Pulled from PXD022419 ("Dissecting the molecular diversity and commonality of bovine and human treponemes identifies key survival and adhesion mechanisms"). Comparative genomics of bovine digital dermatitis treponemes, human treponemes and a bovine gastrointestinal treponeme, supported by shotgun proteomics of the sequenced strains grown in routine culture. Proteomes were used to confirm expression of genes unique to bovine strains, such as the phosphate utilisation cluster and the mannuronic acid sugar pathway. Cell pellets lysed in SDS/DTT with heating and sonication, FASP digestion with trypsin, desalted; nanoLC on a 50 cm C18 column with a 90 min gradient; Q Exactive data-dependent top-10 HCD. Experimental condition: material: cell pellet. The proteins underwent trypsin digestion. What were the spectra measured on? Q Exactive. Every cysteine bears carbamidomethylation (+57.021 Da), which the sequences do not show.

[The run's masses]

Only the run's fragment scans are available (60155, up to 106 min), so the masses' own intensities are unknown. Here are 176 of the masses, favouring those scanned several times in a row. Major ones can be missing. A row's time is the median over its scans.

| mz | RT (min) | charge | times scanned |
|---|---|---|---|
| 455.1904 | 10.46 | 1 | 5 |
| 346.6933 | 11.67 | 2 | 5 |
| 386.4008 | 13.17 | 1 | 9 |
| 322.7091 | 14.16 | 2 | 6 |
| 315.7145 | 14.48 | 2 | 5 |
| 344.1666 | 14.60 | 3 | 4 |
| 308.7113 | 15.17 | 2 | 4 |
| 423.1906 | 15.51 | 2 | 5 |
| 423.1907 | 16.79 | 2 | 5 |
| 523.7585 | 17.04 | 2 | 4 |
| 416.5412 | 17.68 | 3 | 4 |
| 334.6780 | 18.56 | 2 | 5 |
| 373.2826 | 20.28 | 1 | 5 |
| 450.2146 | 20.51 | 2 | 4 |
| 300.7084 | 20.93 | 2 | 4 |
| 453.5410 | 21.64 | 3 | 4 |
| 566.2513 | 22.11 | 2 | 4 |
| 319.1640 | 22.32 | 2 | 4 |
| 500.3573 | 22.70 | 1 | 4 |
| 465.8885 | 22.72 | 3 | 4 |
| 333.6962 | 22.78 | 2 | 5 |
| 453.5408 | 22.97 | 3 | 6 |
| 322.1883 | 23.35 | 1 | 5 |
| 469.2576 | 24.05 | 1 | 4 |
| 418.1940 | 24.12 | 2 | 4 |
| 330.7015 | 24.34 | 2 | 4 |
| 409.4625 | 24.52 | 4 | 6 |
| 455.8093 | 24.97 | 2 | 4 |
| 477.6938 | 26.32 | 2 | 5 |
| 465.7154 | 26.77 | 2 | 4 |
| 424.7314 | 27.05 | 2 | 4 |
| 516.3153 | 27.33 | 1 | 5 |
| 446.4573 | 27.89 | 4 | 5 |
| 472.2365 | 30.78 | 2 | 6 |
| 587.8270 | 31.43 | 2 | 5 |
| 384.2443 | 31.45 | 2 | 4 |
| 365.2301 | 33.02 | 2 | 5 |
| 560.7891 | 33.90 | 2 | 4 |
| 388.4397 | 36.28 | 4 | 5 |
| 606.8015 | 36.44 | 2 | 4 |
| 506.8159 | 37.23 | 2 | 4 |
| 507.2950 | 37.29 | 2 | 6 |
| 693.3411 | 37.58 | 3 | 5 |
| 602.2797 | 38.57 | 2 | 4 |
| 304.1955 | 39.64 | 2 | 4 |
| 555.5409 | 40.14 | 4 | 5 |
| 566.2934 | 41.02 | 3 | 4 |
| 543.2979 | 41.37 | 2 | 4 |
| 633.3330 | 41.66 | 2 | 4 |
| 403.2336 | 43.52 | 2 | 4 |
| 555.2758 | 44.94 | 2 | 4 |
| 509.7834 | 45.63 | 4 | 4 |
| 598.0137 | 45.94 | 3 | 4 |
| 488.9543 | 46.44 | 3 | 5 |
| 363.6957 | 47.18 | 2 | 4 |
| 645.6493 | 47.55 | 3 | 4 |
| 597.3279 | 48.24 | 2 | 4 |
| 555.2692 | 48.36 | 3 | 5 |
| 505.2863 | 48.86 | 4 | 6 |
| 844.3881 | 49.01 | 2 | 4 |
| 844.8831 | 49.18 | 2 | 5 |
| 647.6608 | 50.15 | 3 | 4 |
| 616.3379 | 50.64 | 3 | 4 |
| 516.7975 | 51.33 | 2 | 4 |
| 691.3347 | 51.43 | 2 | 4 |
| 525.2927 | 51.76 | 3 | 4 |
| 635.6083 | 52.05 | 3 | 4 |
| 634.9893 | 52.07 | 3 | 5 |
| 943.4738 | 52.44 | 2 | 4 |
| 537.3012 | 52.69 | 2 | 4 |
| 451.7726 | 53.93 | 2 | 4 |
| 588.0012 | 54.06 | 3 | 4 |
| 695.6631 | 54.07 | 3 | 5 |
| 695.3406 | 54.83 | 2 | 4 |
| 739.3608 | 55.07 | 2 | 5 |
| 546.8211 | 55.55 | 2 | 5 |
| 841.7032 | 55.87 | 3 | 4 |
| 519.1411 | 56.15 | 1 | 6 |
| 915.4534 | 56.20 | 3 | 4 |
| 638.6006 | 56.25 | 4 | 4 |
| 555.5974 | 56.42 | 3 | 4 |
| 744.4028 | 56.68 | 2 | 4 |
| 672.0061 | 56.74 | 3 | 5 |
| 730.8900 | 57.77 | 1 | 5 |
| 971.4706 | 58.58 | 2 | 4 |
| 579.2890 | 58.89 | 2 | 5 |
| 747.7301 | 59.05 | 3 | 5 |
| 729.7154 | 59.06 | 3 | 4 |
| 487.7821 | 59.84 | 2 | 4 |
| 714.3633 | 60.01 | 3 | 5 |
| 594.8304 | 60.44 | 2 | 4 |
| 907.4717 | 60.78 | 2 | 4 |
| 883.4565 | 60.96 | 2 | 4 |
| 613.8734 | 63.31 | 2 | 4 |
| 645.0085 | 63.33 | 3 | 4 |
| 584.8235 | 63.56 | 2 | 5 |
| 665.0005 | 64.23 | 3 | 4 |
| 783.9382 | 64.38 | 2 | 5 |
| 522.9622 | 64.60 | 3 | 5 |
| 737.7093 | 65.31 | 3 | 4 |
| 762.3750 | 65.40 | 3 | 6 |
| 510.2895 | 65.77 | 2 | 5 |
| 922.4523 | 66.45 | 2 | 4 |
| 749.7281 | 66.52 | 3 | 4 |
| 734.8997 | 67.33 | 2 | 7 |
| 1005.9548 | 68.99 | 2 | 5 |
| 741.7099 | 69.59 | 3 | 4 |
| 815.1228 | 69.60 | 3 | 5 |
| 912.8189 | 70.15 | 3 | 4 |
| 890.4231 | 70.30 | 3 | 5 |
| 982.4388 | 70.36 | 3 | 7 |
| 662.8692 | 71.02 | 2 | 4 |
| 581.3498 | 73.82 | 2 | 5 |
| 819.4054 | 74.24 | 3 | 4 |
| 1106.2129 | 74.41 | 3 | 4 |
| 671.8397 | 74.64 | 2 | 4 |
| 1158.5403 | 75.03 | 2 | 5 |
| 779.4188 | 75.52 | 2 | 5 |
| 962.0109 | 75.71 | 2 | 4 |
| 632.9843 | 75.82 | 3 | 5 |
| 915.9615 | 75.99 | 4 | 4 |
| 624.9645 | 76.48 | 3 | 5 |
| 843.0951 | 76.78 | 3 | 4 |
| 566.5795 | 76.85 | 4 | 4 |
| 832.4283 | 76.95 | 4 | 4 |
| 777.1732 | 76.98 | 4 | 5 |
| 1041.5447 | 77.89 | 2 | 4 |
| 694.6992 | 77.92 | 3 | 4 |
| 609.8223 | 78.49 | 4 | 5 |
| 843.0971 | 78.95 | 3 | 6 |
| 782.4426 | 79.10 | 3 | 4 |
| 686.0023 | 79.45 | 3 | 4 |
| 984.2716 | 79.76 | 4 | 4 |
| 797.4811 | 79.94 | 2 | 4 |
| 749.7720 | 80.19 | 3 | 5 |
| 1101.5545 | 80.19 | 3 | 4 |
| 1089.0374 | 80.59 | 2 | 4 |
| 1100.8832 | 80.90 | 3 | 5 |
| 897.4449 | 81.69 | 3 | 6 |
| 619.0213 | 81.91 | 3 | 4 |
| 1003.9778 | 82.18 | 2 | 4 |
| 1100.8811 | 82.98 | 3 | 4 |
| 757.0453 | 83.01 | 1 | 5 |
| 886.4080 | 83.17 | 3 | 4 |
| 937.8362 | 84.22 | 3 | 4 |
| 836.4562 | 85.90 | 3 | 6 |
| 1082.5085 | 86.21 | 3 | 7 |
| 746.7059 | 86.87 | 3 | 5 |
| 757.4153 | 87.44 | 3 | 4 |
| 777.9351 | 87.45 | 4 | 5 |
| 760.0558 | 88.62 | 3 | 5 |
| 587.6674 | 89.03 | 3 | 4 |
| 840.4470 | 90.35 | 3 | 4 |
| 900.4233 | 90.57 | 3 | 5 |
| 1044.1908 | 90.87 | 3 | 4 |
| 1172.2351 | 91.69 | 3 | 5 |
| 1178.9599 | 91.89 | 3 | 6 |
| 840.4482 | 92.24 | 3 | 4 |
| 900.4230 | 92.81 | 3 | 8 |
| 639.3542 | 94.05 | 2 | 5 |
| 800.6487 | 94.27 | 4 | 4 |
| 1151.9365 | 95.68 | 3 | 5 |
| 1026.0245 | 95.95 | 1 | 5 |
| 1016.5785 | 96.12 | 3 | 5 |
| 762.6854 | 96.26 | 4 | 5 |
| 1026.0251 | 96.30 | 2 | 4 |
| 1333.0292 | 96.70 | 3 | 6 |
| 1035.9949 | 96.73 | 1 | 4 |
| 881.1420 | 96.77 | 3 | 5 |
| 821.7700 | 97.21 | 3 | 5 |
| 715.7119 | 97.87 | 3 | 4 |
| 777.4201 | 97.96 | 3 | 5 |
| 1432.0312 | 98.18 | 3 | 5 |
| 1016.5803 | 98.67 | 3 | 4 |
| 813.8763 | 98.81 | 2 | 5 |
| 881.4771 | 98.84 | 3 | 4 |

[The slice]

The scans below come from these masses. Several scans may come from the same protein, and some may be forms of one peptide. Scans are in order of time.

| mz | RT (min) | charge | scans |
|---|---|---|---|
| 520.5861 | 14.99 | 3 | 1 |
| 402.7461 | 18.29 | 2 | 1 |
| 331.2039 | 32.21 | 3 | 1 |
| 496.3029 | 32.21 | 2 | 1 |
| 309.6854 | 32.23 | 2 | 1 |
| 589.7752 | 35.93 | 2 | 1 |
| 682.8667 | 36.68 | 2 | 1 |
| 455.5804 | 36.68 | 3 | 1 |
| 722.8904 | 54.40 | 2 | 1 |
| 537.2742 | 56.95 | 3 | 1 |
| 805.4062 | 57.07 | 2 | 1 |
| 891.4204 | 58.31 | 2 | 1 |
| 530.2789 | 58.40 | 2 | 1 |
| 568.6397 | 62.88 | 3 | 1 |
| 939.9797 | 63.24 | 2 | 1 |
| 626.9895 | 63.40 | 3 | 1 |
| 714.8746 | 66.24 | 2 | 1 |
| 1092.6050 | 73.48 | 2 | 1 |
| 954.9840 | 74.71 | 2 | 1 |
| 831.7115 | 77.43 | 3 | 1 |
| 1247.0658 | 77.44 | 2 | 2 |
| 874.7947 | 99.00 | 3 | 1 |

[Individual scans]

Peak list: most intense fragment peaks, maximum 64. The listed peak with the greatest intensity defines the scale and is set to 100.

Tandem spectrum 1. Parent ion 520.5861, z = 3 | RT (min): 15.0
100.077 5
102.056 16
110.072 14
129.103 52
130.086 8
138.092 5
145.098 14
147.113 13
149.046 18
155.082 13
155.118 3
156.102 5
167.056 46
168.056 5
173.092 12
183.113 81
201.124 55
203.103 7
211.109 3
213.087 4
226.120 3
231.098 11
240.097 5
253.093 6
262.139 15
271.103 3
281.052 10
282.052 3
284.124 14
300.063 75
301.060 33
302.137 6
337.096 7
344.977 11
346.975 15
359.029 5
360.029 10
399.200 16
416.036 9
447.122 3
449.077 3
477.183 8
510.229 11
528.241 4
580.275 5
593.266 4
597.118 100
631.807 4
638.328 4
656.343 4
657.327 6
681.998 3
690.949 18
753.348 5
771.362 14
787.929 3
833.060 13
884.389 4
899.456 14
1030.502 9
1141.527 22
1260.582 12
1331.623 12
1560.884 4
Best hit: EVATEMKDKEHDK
Probability: 99%
From: Uncharacterized protein (FUT82_04685, A0A0B7GVT3, Treponema phagedenis)
Annotated peaks:
  147.113 y1 +K
  262.139 y2 +D
  399.200 y3 +H
  528.241 y4 +E
  656.343 y5 +K
  771.362 y6 +D
  899.456 y7 +K
  1030.502 y8 +M
  580.275 y9 2+ +E
  1260.582 y10 +T
  1331.623 y11 +A
  129.103 y1-H2O
  130.086 y1-NH3
  510.229 y4-H2O
  638.328 y5-H2O
  753.348 y6-H2O
  1141.527 y9-H2O
  211.109 b2-H2O
  102.056 a1
  201.124 a2
  284.124 internal ATE-H2O
  302.137 internal ATE
  110.072 imm(H)

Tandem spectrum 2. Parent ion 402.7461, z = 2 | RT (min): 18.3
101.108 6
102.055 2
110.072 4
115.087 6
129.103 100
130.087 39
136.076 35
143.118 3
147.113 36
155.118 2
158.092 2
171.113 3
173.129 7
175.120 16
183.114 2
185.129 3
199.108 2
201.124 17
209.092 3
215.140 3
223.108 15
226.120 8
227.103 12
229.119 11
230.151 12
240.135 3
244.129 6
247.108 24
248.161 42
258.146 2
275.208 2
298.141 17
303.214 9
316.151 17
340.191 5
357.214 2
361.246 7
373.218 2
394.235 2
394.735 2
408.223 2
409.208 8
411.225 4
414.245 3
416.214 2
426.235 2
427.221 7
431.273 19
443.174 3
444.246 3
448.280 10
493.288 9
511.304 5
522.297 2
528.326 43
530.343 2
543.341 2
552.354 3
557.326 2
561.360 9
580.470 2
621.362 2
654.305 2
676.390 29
Best hit: KDLSITK
Probability: 95%
From: Uncharacterized protein (FUT82_04685, A0A0B7GVT3, Treponema phagedenis)
Annotated peaks:
  147.113 y1 +K
  248.161 y2 +T
  361.246 y3 +I
  448.280 y4 +S
  561.360 y5 +L
  676.390 y6 +D
  244.129 b2 +KD
  357.214 b3 +L
  444.246 b4 +S
  557.326 b5 +I
  129.103 y1-H2O
  130.087 y1-NH3
  230.151 y2-H2O
  226.120 b2-H2O
  227.103 b2-NH3
  340.191 b3-NH3
  426.235 b4-H2O
  427.221 b4-NH3
  101.108 a1
  394.235 p-NH3 2+
  298.141 internal DLS-H2O
  316.151 internal DLS

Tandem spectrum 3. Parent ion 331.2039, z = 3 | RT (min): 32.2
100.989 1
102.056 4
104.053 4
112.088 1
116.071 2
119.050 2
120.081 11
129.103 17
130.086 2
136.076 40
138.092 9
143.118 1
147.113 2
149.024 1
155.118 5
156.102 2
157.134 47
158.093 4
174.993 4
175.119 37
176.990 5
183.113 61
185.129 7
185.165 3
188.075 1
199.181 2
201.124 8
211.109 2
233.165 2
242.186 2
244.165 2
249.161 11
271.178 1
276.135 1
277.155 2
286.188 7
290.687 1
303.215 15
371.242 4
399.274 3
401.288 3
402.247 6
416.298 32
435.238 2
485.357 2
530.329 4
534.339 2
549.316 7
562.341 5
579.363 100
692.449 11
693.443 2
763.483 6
Best hit: EVAIYLKR
Probability: 99%
From: Asparagine synthetase domain-containing protein (FUT82_08570, A0A0B7GPN4, Treponema phagedenis)
Annotated peaks:
  175.119 y1 +R
  303.215 y2 +K
  416.298 y3 +L
  579.363 y4 +Y
  692.449 y5 +I
  763.483 y6 +A
  158.093 y1-NH3
  286.188 y2-NH3
  399.274 y3-NH3
  562.341 y4-NH3
  211.109 b2-H2O
  102.056 a1
  201.124 a2
  157.134 internal AI-CO
  185.129 internal AI
  242.186 internal LK
  249.161 internal IY-CO
  277.155 internal IY
  112.088 imm(R-NH3)
  136.076 imm(Y)

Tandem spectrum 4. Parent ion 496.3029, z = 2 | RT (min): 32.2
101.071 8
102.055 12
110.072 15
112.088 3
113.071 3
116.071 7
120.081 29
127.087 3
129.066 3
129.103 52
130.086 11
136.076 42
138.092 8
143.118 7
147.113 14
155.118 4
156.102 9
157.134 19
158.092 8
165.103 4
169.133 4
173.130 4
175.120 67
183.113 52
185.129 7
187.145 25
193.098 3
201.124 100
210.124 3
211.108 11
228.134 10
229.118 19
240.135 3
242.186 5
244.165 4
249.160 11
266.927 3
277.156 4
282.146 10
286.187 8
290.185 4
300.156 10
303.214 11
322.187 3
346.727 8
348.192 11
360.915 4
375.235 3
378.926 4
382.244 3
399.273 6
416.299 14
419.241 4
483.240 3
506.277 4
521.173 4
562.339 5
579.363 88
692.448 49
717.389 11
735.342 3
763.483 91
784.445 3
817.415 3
The same neutral mass as scan 3, in a different charge state and at about the same time. Recurring here: that scan's y1, y2, y3, y4, y5 and y6.
Best hit: EVAIYLKR
Probability: 99%
From: Asparagine synthetase domain-containing protein (FUT82_08570, A0A0B7GPN4, Treponema phagedenis)
Annotated peaks:
  175.120 y1 +R
  303.214 y2 +K
  416.299 y3 +L
  579.363 y4 +Y
  290.185 y4 2+
  692.448 y5 +I
  346.727 y5 2+
  763.483 y6 +A
  382.244 y6 2+
  229.118 b2 +EV
  300.156 b3 +A
  158.092 y1-NH3
  286.187 y2-NH3
  399.273 y3-NH3
  562.339 y4-NH3
  211.108 b2-H2O
  282.146 b3-H2O
  102.055 a1
  201.124 a2
  157.134 internal AI-CO
  185.129 internal AI
  242.186 internal LK
  249.160 internal IY-CO
  277.156 internal IY
  348.192 internal AIY
  112.088 imm(R-NH3)
  136.076 imm(Y)

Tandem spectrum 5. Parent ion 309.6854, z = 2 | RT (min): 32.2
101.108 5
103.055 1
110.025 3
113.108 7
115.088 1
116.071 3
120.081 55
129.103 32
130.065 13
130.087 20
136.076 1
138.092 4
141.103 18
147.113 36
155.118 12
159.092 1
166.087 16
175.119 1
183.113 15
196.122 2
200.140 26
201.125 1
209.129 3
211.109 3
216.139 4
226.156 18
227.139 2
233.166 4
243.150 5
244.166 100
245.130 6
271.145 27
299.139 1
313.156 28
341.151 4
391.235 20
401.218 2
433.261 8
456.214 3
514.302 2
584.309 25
Best hit: unknown

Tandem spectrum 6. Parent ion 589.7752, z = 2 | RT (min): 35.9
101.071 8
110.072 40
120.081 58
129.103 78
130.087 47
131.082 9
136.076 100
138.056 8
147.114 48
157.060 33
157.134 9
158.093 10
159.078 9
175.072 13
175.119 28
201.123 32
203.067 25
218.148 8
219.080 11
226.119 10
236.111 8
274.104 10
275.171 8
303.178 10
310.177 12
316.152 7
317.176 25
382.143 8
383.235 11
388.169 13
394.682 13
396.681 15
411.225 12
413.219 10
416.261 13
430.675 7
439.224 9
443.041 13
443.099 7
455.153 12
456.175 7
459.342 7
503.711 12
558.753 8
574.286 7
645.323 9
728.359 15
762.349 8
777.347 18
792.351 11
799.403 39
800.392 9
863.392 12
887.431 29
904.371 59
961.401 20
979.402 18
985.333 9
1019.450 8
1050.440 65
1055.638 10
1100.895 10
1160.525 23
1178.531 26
Best hit: SDIAM[+15.9949]AYTYK
Probability: 99%
From: Asparagine synthetase domain-containing protein (FUT82_08570, A0A0B7GPN4, Treponema phagedenis)
Annotated peaks:
  147.114 y1 +K
  310.177 y2 +Y
  411.225 y3 +T
  574.286 y4 +Y
  645.323 y5 +A
  792.351 y6 +M[+15.9949]
  396.681 y6 2+
  863.392 y7 +A
  203.067 b2 +SD
  316.152 b3 +I
  129.103 y1-H2O
  130.087 y1-NH3
  728.359 y6-CH4SO
  388.169 y6-NH3 2+
  799.403 y7-CH4SO
  175.072 a2
  382.143 internal M[+15.9949]AY
  136.076 imm(Y)

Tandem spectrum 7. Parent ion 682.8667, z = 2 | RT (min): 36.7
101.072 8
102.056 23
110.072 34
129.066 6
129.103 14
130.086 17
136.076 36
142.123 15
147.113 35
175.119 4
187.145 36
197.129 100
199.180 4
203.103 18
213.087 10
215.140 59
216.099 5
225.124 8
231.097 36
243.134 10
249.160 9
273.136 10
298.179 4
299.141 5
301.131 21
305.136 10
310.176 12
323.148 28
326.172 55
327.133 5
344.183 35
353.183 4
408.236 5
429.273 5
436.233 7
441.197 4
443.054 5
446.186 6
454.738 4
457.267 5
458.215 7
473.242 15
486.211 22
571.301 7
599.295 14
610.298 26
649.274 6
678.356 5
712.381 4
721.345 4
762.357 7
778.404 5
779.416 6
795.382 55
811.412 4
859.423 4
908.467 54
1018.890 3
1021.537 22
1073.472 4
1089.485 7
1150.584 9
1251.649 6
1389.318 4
Best hit: ITEIIGQHYYK
Probability: 99%
From: Asparagine synthetase domain-containing protein (FUT82_08570, A0A0B7GPN4, Treponema phagedenis)
Annotated peaks:
  147.113 y1 +K
  310.176 y2 +Y
  473.242 y3 +Y
  610.298 y4 +H
  795.382 y6 +GQ
  908.467 y7 +I
  454.738 y7 2+
  1150.584 y9 +EI
  1251.649 y10 +T
  215.140 b2 +IT
  344.183 b3 +E
  457.267 b4 +I
  129.103 y1-H2O
  130.086 y1-NH3
  197.129 b2-H2O
  326.172 b3-H2O
  187.145 a2
  429.273 a4
  203.103 internal TE-CO
  213.087 internal TE-H2O
  225.124 internal EI-H2O
  231.097 internal TE
  243.134 internal EI
  273.136 internal HY-CO
  299.141 internal YY-CO
  301.131 internal HY
  323.148 internal GQH
  327.133 internal YY
  436.233 internal IGQH
  486.211 internal GQHY
  101.072 imm(Q)
  102.056 imm(E)
  110.072 imm(H)
  136.076 imm(Y)

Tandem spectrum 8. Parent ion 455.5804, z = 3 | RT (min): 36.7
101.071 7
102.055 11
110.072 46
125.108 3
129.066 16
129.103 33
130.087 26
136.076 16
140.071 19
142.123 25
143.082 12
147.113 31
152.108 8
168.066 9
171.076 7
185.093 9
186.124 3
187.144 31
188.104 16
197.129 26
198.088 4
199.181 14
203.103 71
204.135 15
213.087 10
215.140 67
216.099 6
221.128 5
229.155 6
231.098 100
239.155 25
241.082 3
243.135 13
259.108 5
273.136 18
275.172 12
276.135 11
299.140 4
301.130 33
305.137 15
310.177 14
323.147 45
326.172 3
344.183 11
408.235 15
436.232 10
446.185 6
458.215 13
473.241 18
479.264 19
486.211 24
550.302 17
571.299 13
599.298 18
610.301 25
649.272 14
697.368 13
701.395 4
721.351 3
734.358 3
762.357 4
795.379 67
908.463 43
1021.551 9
Same neutral mass as scan 7, at another charge and at about the same time. Recurring here: that scan's b2, b3, y1, y2, y3, y4, y6 and y7.
Best hit: ITEIIGQHYYK
Probability: 99%
From: Asparagine synthetase domain-containing protein (FUT82_08570, A0A0B7GPN4, Treponema phagedenis)
Annotated peaks:
  147.113 y1 +K
  310.177 y2 +Y
  473.241 y3 +Y
  610.301 y4 +H
  795.379 y6 +GQ
  908.463 y7 +I
  1021.551 y8 +I
  215.140 b2 +IT
  344.183 b3 +E
  129.103 y1-H2O
  130.087 y1-NH3
  197.129 b2-H2O
  326.172 b3-H2O
  187.144 a2
  323.147 internal GQH
  436.232 internal IGQH
  486.211 internal GQHY
  101.071 imm(Q)
  102.055 imm(E)
  110.072 imm(H)
  136.076 imm(Y)

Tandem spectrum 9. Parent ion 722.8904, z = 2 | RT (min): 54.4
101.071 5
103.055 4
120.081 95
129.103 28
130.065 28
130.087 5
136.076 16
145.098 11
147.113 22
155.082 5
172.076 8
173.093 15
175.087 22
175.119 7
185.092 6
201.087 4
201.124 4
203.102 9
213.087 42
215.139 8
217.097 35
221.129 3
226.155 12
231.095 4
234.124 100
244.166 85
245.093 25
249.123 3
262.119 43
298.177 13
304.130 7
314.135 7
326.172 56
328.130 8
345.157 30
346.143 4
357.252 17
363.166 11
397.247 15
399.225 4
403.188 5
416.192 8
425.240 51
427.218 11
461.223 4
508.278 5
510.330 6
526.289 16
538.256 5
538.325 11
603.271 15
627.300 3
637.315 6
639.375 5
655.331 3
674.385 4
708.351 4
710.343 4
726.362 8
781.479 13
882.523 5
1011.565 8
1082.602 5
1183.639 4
Best hit: NFTAETPDIVIPK
Probability: 99%
From: Asparagine synthetase domain-containing protein (FUT82_08570, A0A0B7GPN4, Treponema phagedenis)
Annotated peaks:
  147.113 y1 +K
  244.166 y2 +P
  357.252 y3 +I
  781.479 y7
  882.523 y8 +T
  1011.565 y9 +E
  1082.602 y10 +A
  1183.639 y11 +T
  262.119 b2 +NF
  363.166 b3 +T
  129.103 y1-H2O
  130.087 y1-NH3
  226.155 y2-H2O
  245.093 b2-NH3
  345.157 b3-H2O
  346.143 b3-NH3
  416.192 b4-H2O
  234.124 a2
  145.098 internal TA-CO
  155.082 internal TA-H2O
  173.093 internal TA
  185.092 internal PD-CO
  201.087 internal AE
  203.102 internal ET-CO
  213.087 internal PD
  221.129 internal FT-CO
  231.095 internal ET
  249.123 internal FT
  314.135 internal TPD
  326.172 internal PDI
  425.240 internal PDIV
  427.218 internal TPDI
  538.325 internal PDIVI
  120.081 imm(F)

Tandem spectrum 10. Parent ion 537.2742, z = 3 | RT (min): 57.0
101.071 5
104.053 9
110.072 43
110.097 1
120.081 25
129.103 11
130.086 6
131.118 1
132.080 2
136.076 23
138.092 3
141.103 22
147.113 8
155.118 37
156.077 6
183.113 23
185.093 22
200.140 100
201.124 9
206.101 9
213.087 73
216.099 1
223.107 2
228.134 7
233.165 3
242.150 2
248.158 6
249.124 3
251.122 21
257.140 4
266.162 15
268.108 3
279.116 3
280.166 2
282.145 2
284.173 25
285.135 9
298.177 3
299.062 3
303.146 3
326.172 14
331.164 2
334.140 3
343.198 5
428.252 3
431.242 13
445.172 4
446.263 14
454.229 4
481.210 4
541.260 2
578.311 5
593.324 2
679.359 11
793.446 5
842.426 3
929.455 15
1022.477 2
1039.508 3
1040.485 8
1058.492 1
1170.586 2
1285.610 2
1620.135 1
Best hit: NIPDIQSYTFFHK
Probability: 99%
From: Asparagine synthetase domain-containing protein (FUT82_08570, A0A0B7GPN4, Treponema phagedenis)
Annotated peaks:
  147.113 y1 +K
  284.173 y2 +H
  431.242 y3 +F
  578.311 y4 +F
  679.359 y5 +T
  842.426 y6 +Y
  929.455 y7 +S
  228.134 b2 +NI
  129.103 y1-H2O
  130.086 y1-NH3
  266.162 y2-H2O
  1039.508 y8-H2O
  1040.485 y8-NH3
  200.140 a2
  185.093 internal PD-CO
  213.087 internal PD
  216.099 internal QS
  242.150 internal IQ
  249.124 internal TF
  257.140 internal FH-CO
  285.135 internal FH
  326.172 internal IPD
  454.229 internal PDIQ
  541.260 internal PDIQS
  101.071 imm(Q)
  110.072 imm(H)
  120.081 imm(F)
  136.076 imm(Y)

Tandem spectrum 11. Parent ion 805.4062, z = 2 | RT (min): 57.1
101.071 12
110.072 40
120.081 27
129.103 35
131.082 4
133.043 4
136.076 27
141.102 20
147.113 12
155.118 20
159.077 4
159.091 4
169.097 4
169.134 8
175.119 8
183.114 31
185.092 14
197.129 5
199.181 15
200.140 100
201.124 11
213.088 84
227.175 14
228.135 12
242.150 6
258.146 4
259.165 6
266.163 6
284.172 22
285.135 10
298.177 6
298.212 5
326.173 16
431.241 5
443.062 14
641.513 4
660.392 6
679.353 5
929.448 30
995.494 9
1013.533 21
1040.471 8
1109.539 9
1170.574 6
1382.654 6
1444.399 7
The same neutral mass as scan 10, at another charge and at about the same time. Recurring here: scan 10's b2, y1, y2, y3, y5 and y7.
Best hit: NIPDIQSYTFFHK
Probability: 99%
From: Asparagine synthetase domain-containing protein (FUT82_08570, A0A0B7GPN4, Treponema phagedenis)
Annotated peaks:
  147.113 y1 +K
  284.172 y2 +H
  431.241 y3 +F
  679.353 y5 +TF
  929.448 y7 +SY
  1170.574 y9 +IQ
  1382.654 y11 +PD
  228.135 b2 +NI
  129.103 y1-H2O
  266.163 y2-H2O
  1040.471 y8-NH3
  200.140 a2
  185.092 internal PD-CO
  213.088 internal PD
  242.150 internal IQ
  285.135 internal FH
  326.173 internal IPD
  101.071 imm(Q)
  110.072 imm(H)
  120.081 imm(F)
  136.076 imm(Y)

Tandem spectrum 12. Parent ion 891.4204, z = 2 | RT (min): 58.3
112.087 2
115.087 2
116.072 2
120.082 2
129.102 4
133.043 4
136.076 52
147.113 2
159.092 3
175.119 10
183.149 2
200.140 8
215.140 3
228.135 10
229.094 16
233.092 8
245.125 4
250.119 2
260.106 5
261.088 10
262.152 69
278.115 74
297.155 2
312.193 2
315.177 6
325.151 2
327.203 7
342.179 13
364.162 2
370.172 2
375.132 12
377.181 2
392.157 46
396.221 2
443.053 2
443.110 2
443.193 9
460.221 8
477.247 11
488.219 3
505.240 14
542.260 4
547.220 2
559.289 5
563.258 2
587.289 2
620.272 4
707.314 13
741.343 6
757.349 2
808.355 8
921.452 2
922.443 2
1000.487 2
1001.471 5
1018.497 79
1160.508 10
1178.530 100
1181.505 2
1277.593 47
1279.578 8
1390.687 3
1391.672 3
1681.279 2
Best hit: YNNLVCPLTSGWDSR
Probability: 99%
From: Asparagine synthetase domain-containing protein (FUT82_08570, A0A0B7GPN4, Treponema phagedenis)
Annotated peaks:
  175.119 y1 +R
  262.152 y2 +S
  377.181 y3 +D
  563.258 y4 +W
  620.272 y5 +G
  707.314 y6 +S
  808.355 y7 +T
  921.452 y8 +L
  1018.497 y9 +P
  1178.530 y10 +C
  1277.593 y11 +V
  1390.687 y12 +L
  278.115 b2 +YN
  392.157 b3 +N
  505.240 b4 +L
  245.125 y2-NH3
  1000.487 y9-H2O
  1001.471 y9-NH3
  1160.508 y10-H2O
  260.106 b2-H2O
  261.088 b2-NH3
  375.132 b3-NH3
  488.219 b4-NH3
  587.289 b5-NH3
  250.119 a2
  364.162 a3
  477.247 a4
  200.140 internal NL-CO
  215.140 internal LT
  228.135 internal NL
  229.094 internal NN
  312.193 internal PLT
  327.203 internal NLV
  342.179 internal NNL
  112.087 imm(R-NH3)
  133.043 imm(C(cam))
  136.076 imm(Y)
  159.092 imm(W)

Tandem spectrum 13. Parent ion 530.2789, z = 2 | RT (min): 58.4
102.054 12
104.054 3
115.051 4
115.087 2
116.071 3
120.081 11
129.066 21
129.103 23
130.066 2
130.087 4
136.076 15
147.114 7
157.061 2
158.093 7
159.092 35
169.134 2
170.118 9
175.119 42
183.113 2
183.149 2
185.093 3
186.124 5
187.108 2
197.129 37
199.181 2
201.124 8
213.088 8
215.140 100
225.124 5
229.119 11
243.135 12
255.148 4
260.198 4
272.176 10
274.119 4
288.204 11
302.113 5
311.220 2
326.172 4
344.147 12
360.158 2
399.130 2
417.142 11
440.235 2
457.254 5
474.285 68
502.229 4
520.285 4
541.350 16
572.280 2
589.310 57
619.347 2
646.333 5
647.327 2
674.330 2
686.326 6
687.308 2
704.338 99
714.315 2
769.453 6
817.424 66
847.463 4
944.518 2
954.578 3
Best hit: EIIDDWIR
Probability: 99%
From: Asparagine synthetase domain-containing protein (FUT82_08570, A0A0B7GPN4, Treponema phagedenis)
Annotated peaks:
  175.119 y1 +R
  288.204 y2 +I
  474.285 y3 +W
  589.310 y4 +D
  704.338 y5 +D
  817.424 y6 +I
  243.135 b2 +EI
  158.093 y1-NH3
  457.254 y3-NH3
  572.280 y4-NH3
  686.326 y5-H2O
  687.308 y5-NH3
  225.124 b2-H2O
  102.054 a1
  215.140 a2
  201.124 internal ID-CO
  229.119 internal ID
  274.119 internal DW-CO
  302.113 internal DW
  344.147 internal IDD
  417.142 internal DDW
  159.092 imm(W)
Apparently also in the isolation window: IPDIVMELK, 2+, precursor 529.30. Ions: y1 147.114, y2 260.198, b3 326.172, y4 520.285, y5 619.347, y7 847.463, y8 944.518

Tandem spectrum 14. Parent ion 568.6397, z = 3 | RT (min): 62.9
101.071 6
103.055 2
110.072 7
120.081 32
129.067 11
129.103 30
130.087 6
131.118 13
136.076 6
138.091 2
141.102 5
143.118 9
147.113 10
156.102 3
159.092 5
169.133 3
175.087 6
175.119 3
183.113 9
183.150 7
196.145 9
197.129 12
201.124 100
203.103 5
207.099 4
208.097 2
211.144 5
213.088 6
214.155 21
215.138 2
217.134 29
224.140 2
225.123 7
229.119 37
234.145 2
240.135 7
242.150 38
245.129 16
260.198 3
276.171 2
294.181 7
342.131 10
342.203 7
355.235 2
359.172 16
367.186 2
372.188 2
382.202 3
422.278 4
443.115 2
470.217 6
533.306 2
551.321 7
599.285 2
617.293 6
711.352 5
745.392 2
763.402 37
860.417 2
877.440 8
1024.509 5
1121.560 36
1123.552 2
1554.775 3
Best hit: DLLQIPFNPDEKFK
Probability: 99%
From: Asparagine synthetase domain-containing protein (FUT82_08570, A0A0B7GPN4, Treponema phagedenis)
Annotated peaks:
  147.113 y1 +K
  294.181 y2 +F
  422.278 y3 +K
  551.321 y4 +E
  763.402 y6 +PD
  382.202 y6 2+
  877.440 y7 +N
  1024.509 y8 +F
  1121.560 y9 +P
  229.119 b2 +DL
  342.203 b3 +L
  129.103 y1-H2O
  130.087 y1-NH3
  276.171 y2-H2O
  533.306 y4-H2O
  745.392 y6-H2O
  860.417 y7-NH3
  201.124 a2
  183.150 internal IP-CO
  211.144 internal IP
  213.088 internal PD
  214.155 internal LQ-CO
  217.134 internal PF-CO
  242.150 internal LQ
  245.129 internal PF
  342.131 internal PDE
  355.235 internal LLQ
  359.172 internal PFN
  617.293 internal PDEKF
  101.071 imm(Q)
  120.081 imm(F)

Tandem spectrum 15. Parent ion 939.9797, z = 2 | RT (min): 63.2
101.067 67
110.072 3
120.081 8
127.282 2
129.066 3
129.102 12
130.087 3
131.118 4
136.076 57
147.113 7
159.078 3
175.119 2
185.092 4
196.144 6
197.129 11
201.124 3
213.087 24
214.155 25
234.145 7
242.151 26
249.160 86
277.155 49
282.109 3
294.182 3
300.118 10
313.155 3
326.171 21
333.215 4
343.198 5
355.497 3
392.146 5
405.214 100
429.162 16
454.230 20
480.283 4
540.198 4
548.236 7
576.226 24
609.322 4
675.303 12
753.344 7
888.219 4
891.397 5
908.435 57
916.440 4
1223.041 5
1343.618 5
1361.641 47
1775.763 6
Best hit: YIQIPDLQPSDEFVSK
Probability: 99%
From: Asparagine synthetase domain-containing protein (FUT82_08570, A0A0B7GPN4, Treponema phagedenis)
Annotated peaks:
  147.113 y1 +K
  234.145 y2 +S
  333.215 y3 +V
  480.283 y4 +F
  609.322 y5 +E
  908.435 y8 +PSD
  277.155 b2 +YI
  405.214 b3 +Q
  129.102 y1-H2O
  130.087 y1-NH3
  249.160 a2
  185.092 internal PS
  213.087 internal PD
  214.155 internal IQ-CO
  242.151 internal IQ
  282.109 internal PSD-H2O
  300.118 internal PSD
  326.171 internal IPD
  392.146 internal DEF
  429.162 internal PSDE
  454.230 internal QIPD
  675.303 internal PSDEFV
  120.081 imm(F)
  136.076 imm(Y)

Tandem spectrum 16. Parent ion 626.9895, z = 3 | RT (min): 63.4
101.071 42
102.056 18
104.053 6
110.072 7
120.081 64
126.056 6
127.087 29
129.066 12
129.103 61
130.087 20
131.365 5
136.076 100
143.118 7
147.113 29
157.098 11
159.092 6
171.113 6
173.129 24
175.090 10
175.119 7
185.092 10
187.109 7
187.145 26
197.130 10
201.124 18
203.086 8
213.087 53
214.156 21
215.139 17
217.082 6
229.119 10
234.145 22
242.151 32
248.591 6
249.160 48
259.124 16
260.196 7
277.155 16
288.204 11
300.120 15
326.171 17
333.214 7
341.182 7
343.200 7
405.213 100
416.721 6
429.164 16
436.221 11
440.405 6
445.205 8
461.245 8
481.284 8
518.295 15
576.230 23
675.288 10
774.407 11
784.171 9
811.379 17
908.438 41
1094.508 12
The same neutral mass as scan 15, in a different charge state and at about the same time. Recurring here: scan 15's b2, b3, y1, y2, y3 and y8.
Best hit: YIQIPDLQPSDEFVSK
Probability: 99%
From: Asparagine synthetase domain-containing protein (FUT82_08570, A0A0B7GPN4, Treponema phagedenis)
Annotated peaks:
  147.113 y1 +K
  234.145 y2 +S
  333.214 y3 +V
  811.379 y7
  908.438 y8 +P
  277.155 b2 +YI
  405.213 b3 +Q
  518.295 b4 +I
  129.103 y1-H2O
  130.087 y1-NH3
  249.160 a2
  157.098 internal PS-CO
  185.092 internal PS
  187.109 internal VS
  201.124 internal DL-CO
  213.087 internal PD
  214.156 internal IQ-CO
  229.119 internal DL
  242.151 internal IQ
  300.120 internal PSD
  326.171 internal IPD
  429.164 internal PSDE
  576.230 internal PSDEF
  101.071 imm(Q)
  102.056 imm(E)
  120.081 imm(F)
  136.076 imm(Y)

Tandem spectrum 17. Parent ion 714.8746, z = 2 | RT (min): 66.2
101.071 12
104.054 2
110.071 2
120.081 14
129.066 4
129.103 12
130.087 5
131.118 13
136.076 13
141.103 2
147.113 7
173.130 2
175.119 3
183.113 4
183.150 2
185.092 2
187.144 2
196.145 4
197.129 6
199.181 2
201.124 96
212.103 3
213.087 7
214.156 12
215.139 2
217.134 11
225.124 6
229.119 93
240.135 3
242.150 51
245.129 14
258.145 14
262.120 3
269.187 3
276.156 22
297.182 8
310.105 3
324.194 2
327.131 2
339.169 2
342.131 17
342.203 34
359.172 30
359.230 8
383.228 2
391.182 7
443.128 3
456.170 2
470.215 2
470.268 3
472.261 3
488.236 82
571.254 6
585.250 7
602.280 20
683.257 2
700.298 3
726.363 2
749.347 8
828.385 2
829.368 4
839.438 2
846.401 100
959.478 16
Relative to scan 14, this peptide measures about 275.16 Da lighter. The peaks in common include scan 14's b2, b3 and y1. Shifted by that mass: that scan's y4 to 276.156 (y2 here), y6 to 488.236 (y4 here), y7 to 602.280 (y5 here), y8 to 749.347 (y6 here), y9 to 846.401 (y7 here).
Best hit: DLLQIPFNPDEK
Probability: 99%
From: Asparagine synthetase domain-containing protein (FUT82_08570, A0A0B7GPN4, Treponema phagedenis)
Annotated peaks:
  147.113 y1 +K
  276.156 y2 +E
  391.182 y3 +D
  488.236 y4 +P
  602.280 y5 +N
  749.347 y6 +F
  846.401 y7 +P
  959.478 y8 +I
  229.119 b2 +DL
  342.203 b3 +L
  129.103 y1-H2O
  130.087 y1-NH3
  258.145 y2-H2O
  585.250 y5-NH3
  828.385 y7-H2O
  829.368 y7-NH3
  324.194 b3-H2O
  201.124 a2
  185.092 internal PD-CO
  212.103 internal NP
  213.087 internal PD
  214.156 internal LQ-CO
  217.134 internal PF-CO
  242.150 internal LQ
  245.129 internal PF
  262.120 internal FN
  327.131 internal NPD
  342.131 internal PDE
  359.172 internal PFN
  456.170 internal NPDE
  571.254 internal PFNPD
  700.298 internal PFNPDE
  101.071 imm(Q)
  120.081 imm(F)

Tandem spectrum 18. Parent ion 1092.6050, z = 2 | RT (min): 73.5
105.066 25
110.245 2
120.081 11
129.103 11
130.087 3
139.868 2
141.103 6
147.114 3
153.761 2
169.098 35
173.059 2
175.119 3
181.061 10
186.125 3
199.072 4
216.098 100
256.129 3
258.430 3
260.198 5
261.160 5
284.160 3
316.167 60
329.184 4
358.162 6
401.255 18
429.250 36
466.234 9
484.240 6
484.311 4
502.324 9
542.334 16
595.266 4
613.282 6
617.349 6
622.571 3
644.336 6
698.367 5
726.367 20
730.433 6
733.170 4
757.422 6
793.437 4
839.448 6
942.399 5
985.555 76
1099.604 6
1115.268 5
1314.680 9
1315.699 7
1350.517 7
Best hit: SQIPAFLLTNNPGTIDEIIK
Probability: 99%
From: Asparagine synthetase domain-containing protein (FUT82_08570, A0A0B7GPN4, Treponema phagedenis)
Annotated peaks:
  147.114 y1 +K
  260.198 y2 +I
  502.324 y4 +EI
  617.349 y5 +D
  730.433 y6 +I
  985.555 y9 +PGT
  1099.604 y10 +N
  1314.680 y12 +TN
  216.098 b2 +SQ
  329.184 b3 +I
  644.336 b6 +PAF
  757.422 b7 +L
  129.103 y1-H2O
  130.087 y1-NH3
  484.311 y4-H2O
  199.072 b2-NH3
  141.103 internal PA-CO
  169.098 internal PA
  256.129 internal PGT
  261.160 internal FL
  316.167 internal PAF
  358.162 internal IDE
  429.250 internal IPAF
  484.240 internal PGTID
  542.334 internal PAFLL
  613.282 internal PGTIDE
  120.081 imm(F)

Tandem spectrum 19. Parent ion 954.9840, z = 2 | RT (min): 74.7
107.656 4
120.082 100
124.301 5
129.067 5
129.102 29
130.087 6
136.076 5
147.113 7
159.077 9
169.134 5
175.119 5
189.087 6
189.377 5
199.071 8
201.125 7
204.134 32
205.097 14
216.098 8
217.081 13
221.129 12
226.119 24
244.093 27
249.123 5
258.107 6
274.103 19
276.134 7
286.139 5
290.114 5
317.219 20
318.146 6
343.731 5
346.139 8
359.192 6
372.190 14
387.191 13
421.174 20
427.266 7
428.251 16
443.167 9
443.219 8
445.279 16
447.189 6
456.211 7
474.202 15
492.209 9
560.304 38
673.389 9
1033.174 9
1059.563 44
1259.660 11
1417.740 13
Best hit: DTFGASASITGDIIDQLGK
Probability: 99%
From: Asparagine synthetase domain-containing protein (FUT82_08570, A0A0B7GPN4, Treponema phagedenis)
Annotated peaks:
  147.113 y1 +K
  204.134 y2 +G
  317.219 y3 +L
  445.279 y4 +Q
  560.304 y5 +D
  673.389 y6 +I
  1059.563 y10
  1259.660 y12 +SI
  1417.740 y14 +SA
  217.081 b2 +DT
  421.174 b4 +FG
  492.209 b5 +A
  129.102 y1-H2O
  130.087 y1-NH3
  427.266 y4-H2O
  428.251 y4-NH3
  199.071 b2-H2O
  346.139 b3-H2O
  474.202 b5-H2O
  189.087 a2
  129.067 internal GA
  159.077 internal AS
  201.125 internal SI
  205.097 internal FG
  216.098 internal GAS
  221.129 internal TF-CO
  244.093 internal DQ
  249.123 internal TF
  274.103 internal TGD
  276.134 internal FGA
  286.139 internal GDI
  359.192 internal SASI
  120.082 imm(F)

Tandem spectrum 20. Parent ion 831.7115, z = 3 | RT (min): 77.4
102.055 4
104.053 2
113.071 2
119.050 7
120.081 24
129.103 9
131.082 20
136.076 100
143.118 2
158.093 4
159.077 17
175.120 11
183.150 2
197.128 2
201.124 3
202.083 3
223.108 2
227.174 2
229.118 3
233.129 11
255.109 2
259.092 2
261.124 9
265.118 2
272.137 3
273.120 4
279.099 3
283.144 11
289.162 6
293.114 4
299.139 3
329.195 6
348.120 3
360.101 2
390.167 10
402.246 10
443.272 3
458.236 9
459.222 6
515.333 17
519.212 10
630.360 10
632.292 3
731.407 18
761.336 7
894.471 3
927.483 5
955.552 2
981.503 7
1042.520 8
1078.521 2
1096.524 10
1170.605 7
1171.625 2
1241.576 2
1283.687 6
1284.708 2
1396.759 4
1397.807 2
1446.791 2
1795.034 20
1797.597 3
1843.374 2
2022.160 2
Best hit: FYPYEELEYYDSYTDILNR
Probability: 99%
From: Asparagine synthetase domain-containing protein (FUT82_08570, A0A0B7GPN4, Treponema phagedenis)
Annotated peaks:
  175.120 y1 +R
  289.162 y2 +N
  402.246 y3 +L
  515.333 y4 +I
  630.360 y5 +D
  731.407 y6 +T
  894.471 y7 +Y
  981.503 y8 +S
  1096.524 y9 +D
  158.093 y1-NH3
  272.137 y2-NH3
  1078.521 y9-H2O
  1241.576 y10-H2O
  283.144 a2
  201.124 internal DI-CO
  227.174 internal IL
  229.118 internal DI
  233.129 internal YP-CO
  259.092 internal EE
  261.124 internal YP
  265.118 internal YT
  279.099 internal YD
  293.114 internal YE
  390.167 internal PYE
  519.212 internal PYEE
  632.292 internal PYEEL
  761.336 internal PYEELE
  102.055 imm(E)
  120.081 imm(F)
  136.076 imm(Y)

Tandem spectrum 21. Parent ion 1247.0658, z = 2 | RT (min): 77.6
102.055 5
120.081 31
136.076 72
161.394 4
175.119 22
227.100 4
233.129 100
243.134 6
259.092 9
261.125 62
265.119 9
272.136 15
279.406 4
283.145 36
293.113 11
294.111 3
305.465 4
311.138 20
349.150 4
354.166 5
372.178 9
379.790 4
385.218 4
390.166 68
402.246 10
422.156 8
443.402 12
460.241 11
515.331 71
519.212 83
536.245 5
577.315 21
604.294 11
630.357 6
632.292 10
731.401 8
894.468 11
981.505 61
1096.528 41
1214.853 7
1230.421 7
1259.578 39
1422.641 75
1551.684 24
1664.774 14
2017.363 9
The same neutral mass as scan 20, at another charge and at about the same time. Recurring here: that scan's y1, y3, y4, y5, y6, y7, y8 and y9.
Best hit: FYPYEELEYYDSYTDILNR
Probability: 99%
From: Asparagine synthetase domain-containing protein (FUT82_08570, A0A0B7GPN4, Treponema phagedenis)
Annotated peaks:
  175.119 y1 +R
  402.246 y3 +LN
  515.331 y4 +I
  630.357 y5 +D
  731.401 y6 +T
  894.468 y7 +Y
  981.505 y8 +S
  1096.528 y9 +D
  1259.578 y10 +Y
  1422.641 y11 +Y
  1551.684 y12 +E
  1664.774 y13 +L
  311.138 b2 +FY
  272.136 y2-NH3
  385.218 y3-NH3
  283.145 a2
  233.129 internal YP-CO
  243.134 internal EL
  259.092 internal EE
  261.125 internal YP
  265.119 internal YT
  293.113 internal YE
  354.166 internal EEL-H2O
  372.178 internal EEL
  390.166 internal PYE
  422.156 internal YEE
  519.212 internal PYEE
  632.292 internal PYEEL
  102.055 imm(E)
  120.081 imm(F)
  136.076 imm(Y)

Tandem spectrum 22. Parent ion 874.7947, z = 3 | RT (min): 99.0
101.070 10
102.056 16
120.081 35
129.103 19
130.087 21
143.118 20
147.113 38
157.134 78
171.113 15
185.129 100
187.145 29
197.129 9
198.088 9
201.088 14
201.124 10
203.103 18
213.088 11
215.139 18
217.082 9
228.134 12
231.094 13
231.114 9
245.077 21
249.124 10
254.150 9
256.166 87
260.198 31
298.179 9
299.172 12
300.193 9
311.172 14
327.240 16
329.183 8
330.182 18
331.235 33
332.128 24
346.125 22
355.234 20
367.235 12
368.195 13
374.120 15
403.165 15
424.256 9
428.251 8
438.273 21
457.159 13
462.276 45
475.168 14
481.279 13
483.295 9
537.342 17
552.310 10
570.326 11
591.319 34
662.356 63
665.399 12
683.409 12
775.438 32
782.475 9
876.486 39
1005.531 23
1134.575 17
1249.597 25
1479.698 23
Best hit: ALAVQSIVFTITEDEETLAEMALK
Probability: 99%
From: Uncharacterized protein (FUT82_04685, A0A0B7GVT3, Treponema phagedenis)
Annotated peaks:
  147.113 y1 +K
  260.198 y2 +L
  331.235 y3 +A
  462.276 y4 +M
  591.319 y5 +E
  662.356 y6 +A
  775.438 y7 +L
  876.486 y8 +T
  1005.531 y9 +E
  1134.575 y10 +E
  1249.597 y11 +D
  1479.698 y13 +TE
  185.129 b2 +AL
  256.166 b3 +A
  355.234 b4 +V
  483.295 b5 +Q
  570.326 b6 +S
  683.409 b7 +I
  782.475 b8 +V
  129.103 y1-H2O
  130.087 y1-NH3
  552.310 b6-H2O
  665.399 b7-H2O
  157.134 a2
  327.240 a4
  143.118 internal AV-CO
  171.113 internal AV
  187.145 internal TI-CO
  197.129 internal TI-H2O
  201.088 internal AE
  201.124 internal SI
  215.139 internal TI
  217.082 internal ED-CO
  228.134 internal VQ
  231.114 internal FT-H2O
  245.077 internal ED
  249.124 internal FT
  299.172 internal AVQ
  300.193 internal SIV
  311.172 internal QSI-H2O
  329.183 internal QSI
  332.128 internal AEM
  346.125 internal TED
  374.120 internal EDE
  403.165 internal AEMA
  428.251 internal VQSI
  475.168 internal TEDE
  101.070 imm(Q)
  102.056 imm(E)
  120.081 imm(F)

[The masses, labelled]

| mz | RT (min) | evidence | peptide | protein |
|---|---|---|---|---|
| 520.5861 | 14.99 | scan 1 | EVATEMKDKEHDK | Uncharacterized protein (A0A0B7GVT3) |
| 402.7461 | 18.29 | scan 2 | KDLSITK | Uncharacterized protein (A0A0B7GVT3) |
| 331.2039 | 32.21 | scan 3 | EVAIYLKR | Asparagine synthetase domain-containing protein (A0A0B7GPN4) |
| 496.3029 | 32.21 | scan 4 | EVAIYLKR | Asparagine synthetase domain-containing protein (A0A0B7GPN4) |
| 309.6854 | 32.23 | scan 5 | unlabelled | - |
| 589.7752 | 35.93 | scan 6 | SDIAM[+15.9949]AYTYK | Asparagine synthetase domain-containing protein (A0A0B7GPN4) |
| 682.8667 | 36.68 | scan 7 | ITEIIGQHYYK | Asparagine synthetase domain-containing protein (A0A0B7GPN4) |
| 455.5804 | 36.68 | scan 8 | ITEIIGQHYYK | Asparagine synthetase domain-containing protein (A0A0B7GPN4) |
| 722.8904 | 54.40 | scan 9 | NFTAETPDIVIPK | Asparagine synthetase domain-containing protein (A0A0B7GPN4) |
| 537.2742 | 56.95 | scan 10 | NIPDIQSYTFFHK | Asparagine synthetase domain-containing protein (A0A0B7GPN4) |
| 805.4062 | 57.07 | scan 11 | NIPDIQSYTFFHK | Asparagine synthetase domain-containing protein (A0A0B7GPN4) |
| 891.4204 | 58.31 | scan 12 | YNNLVCPLTSGWDSR | Asparagine synthetase domain-containing protein (A0A0B7GPN4) |
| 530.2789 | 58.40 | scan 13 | EIIDDWIR | Asparagine synthetase domain-containing protein (A0A0B7GPN4) |
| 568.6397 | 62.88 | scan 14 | DLLQIPFNPDEKFK | Asparagine synthetase domain-containing protein (A0A0B7GPN4) |
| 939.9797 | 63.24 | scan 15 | YIQIPDLQPSDEFVSK | Asparagine synthetase domain-containing protein (A0A0B7GPN4) |
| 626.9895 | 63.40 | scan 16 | YIQIPDLQPSDEFVSK | Asparagine synthetase domain-containing protein (A0A0B7GPN4) |
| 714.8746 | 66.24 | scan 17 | DLLQIPFNPDEK | Asparagine synthetase domain-containing protein (A0A0B7GPN4) |
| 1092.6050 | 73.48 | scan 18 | SQIPAFLLTNNPGTIDEIIK | Asparagine synthetase domain-containing protein (A0A0B7GPN4) |
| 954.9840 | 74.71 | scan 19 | DTFGASASITGDIIDQLGK | Asparagine synthetase domain-containing protein (A0A0B7GPN4) |
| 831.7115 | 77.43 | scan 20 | FYPYEELEYYDSYTDILNR | Asparagine synthetase domain-containing protein (A0A0B7GPN4) |
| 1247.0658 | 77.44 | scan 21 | FYPYEELEYYDSYTDILNR | Asparagine synthetase domain-containing protein (A0A0B7GPN4) |
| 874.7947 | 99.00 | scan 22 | ALAVQSIVFTITEDEETLAEMALK | Uncharacterized protein (A0A0B7GVT3) |

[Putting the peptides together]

- Scans 1, 2 and 22: 3 peptides of Uncharacterized protein (FUT82_04685, A0A0B7GVT3, Treponema phagedenis). These scans cover residues 21-64 of its 121 residues.
- Scans 3, 4, 6, 7, 8, 9, 10, 11, 12, 13, 14, 15, 16, 17, 18, 19, 20 and 21: 13 peptides of Asparagine synthetase domain-containing protein (FUT82_08570, A0A0B7GPN4, Treponema phagedenis). These scans cover residues 72-91, 192-210, 225-239, 248-273, 283-338, 369-376, 423-430 and 452-465 of its 498 residues.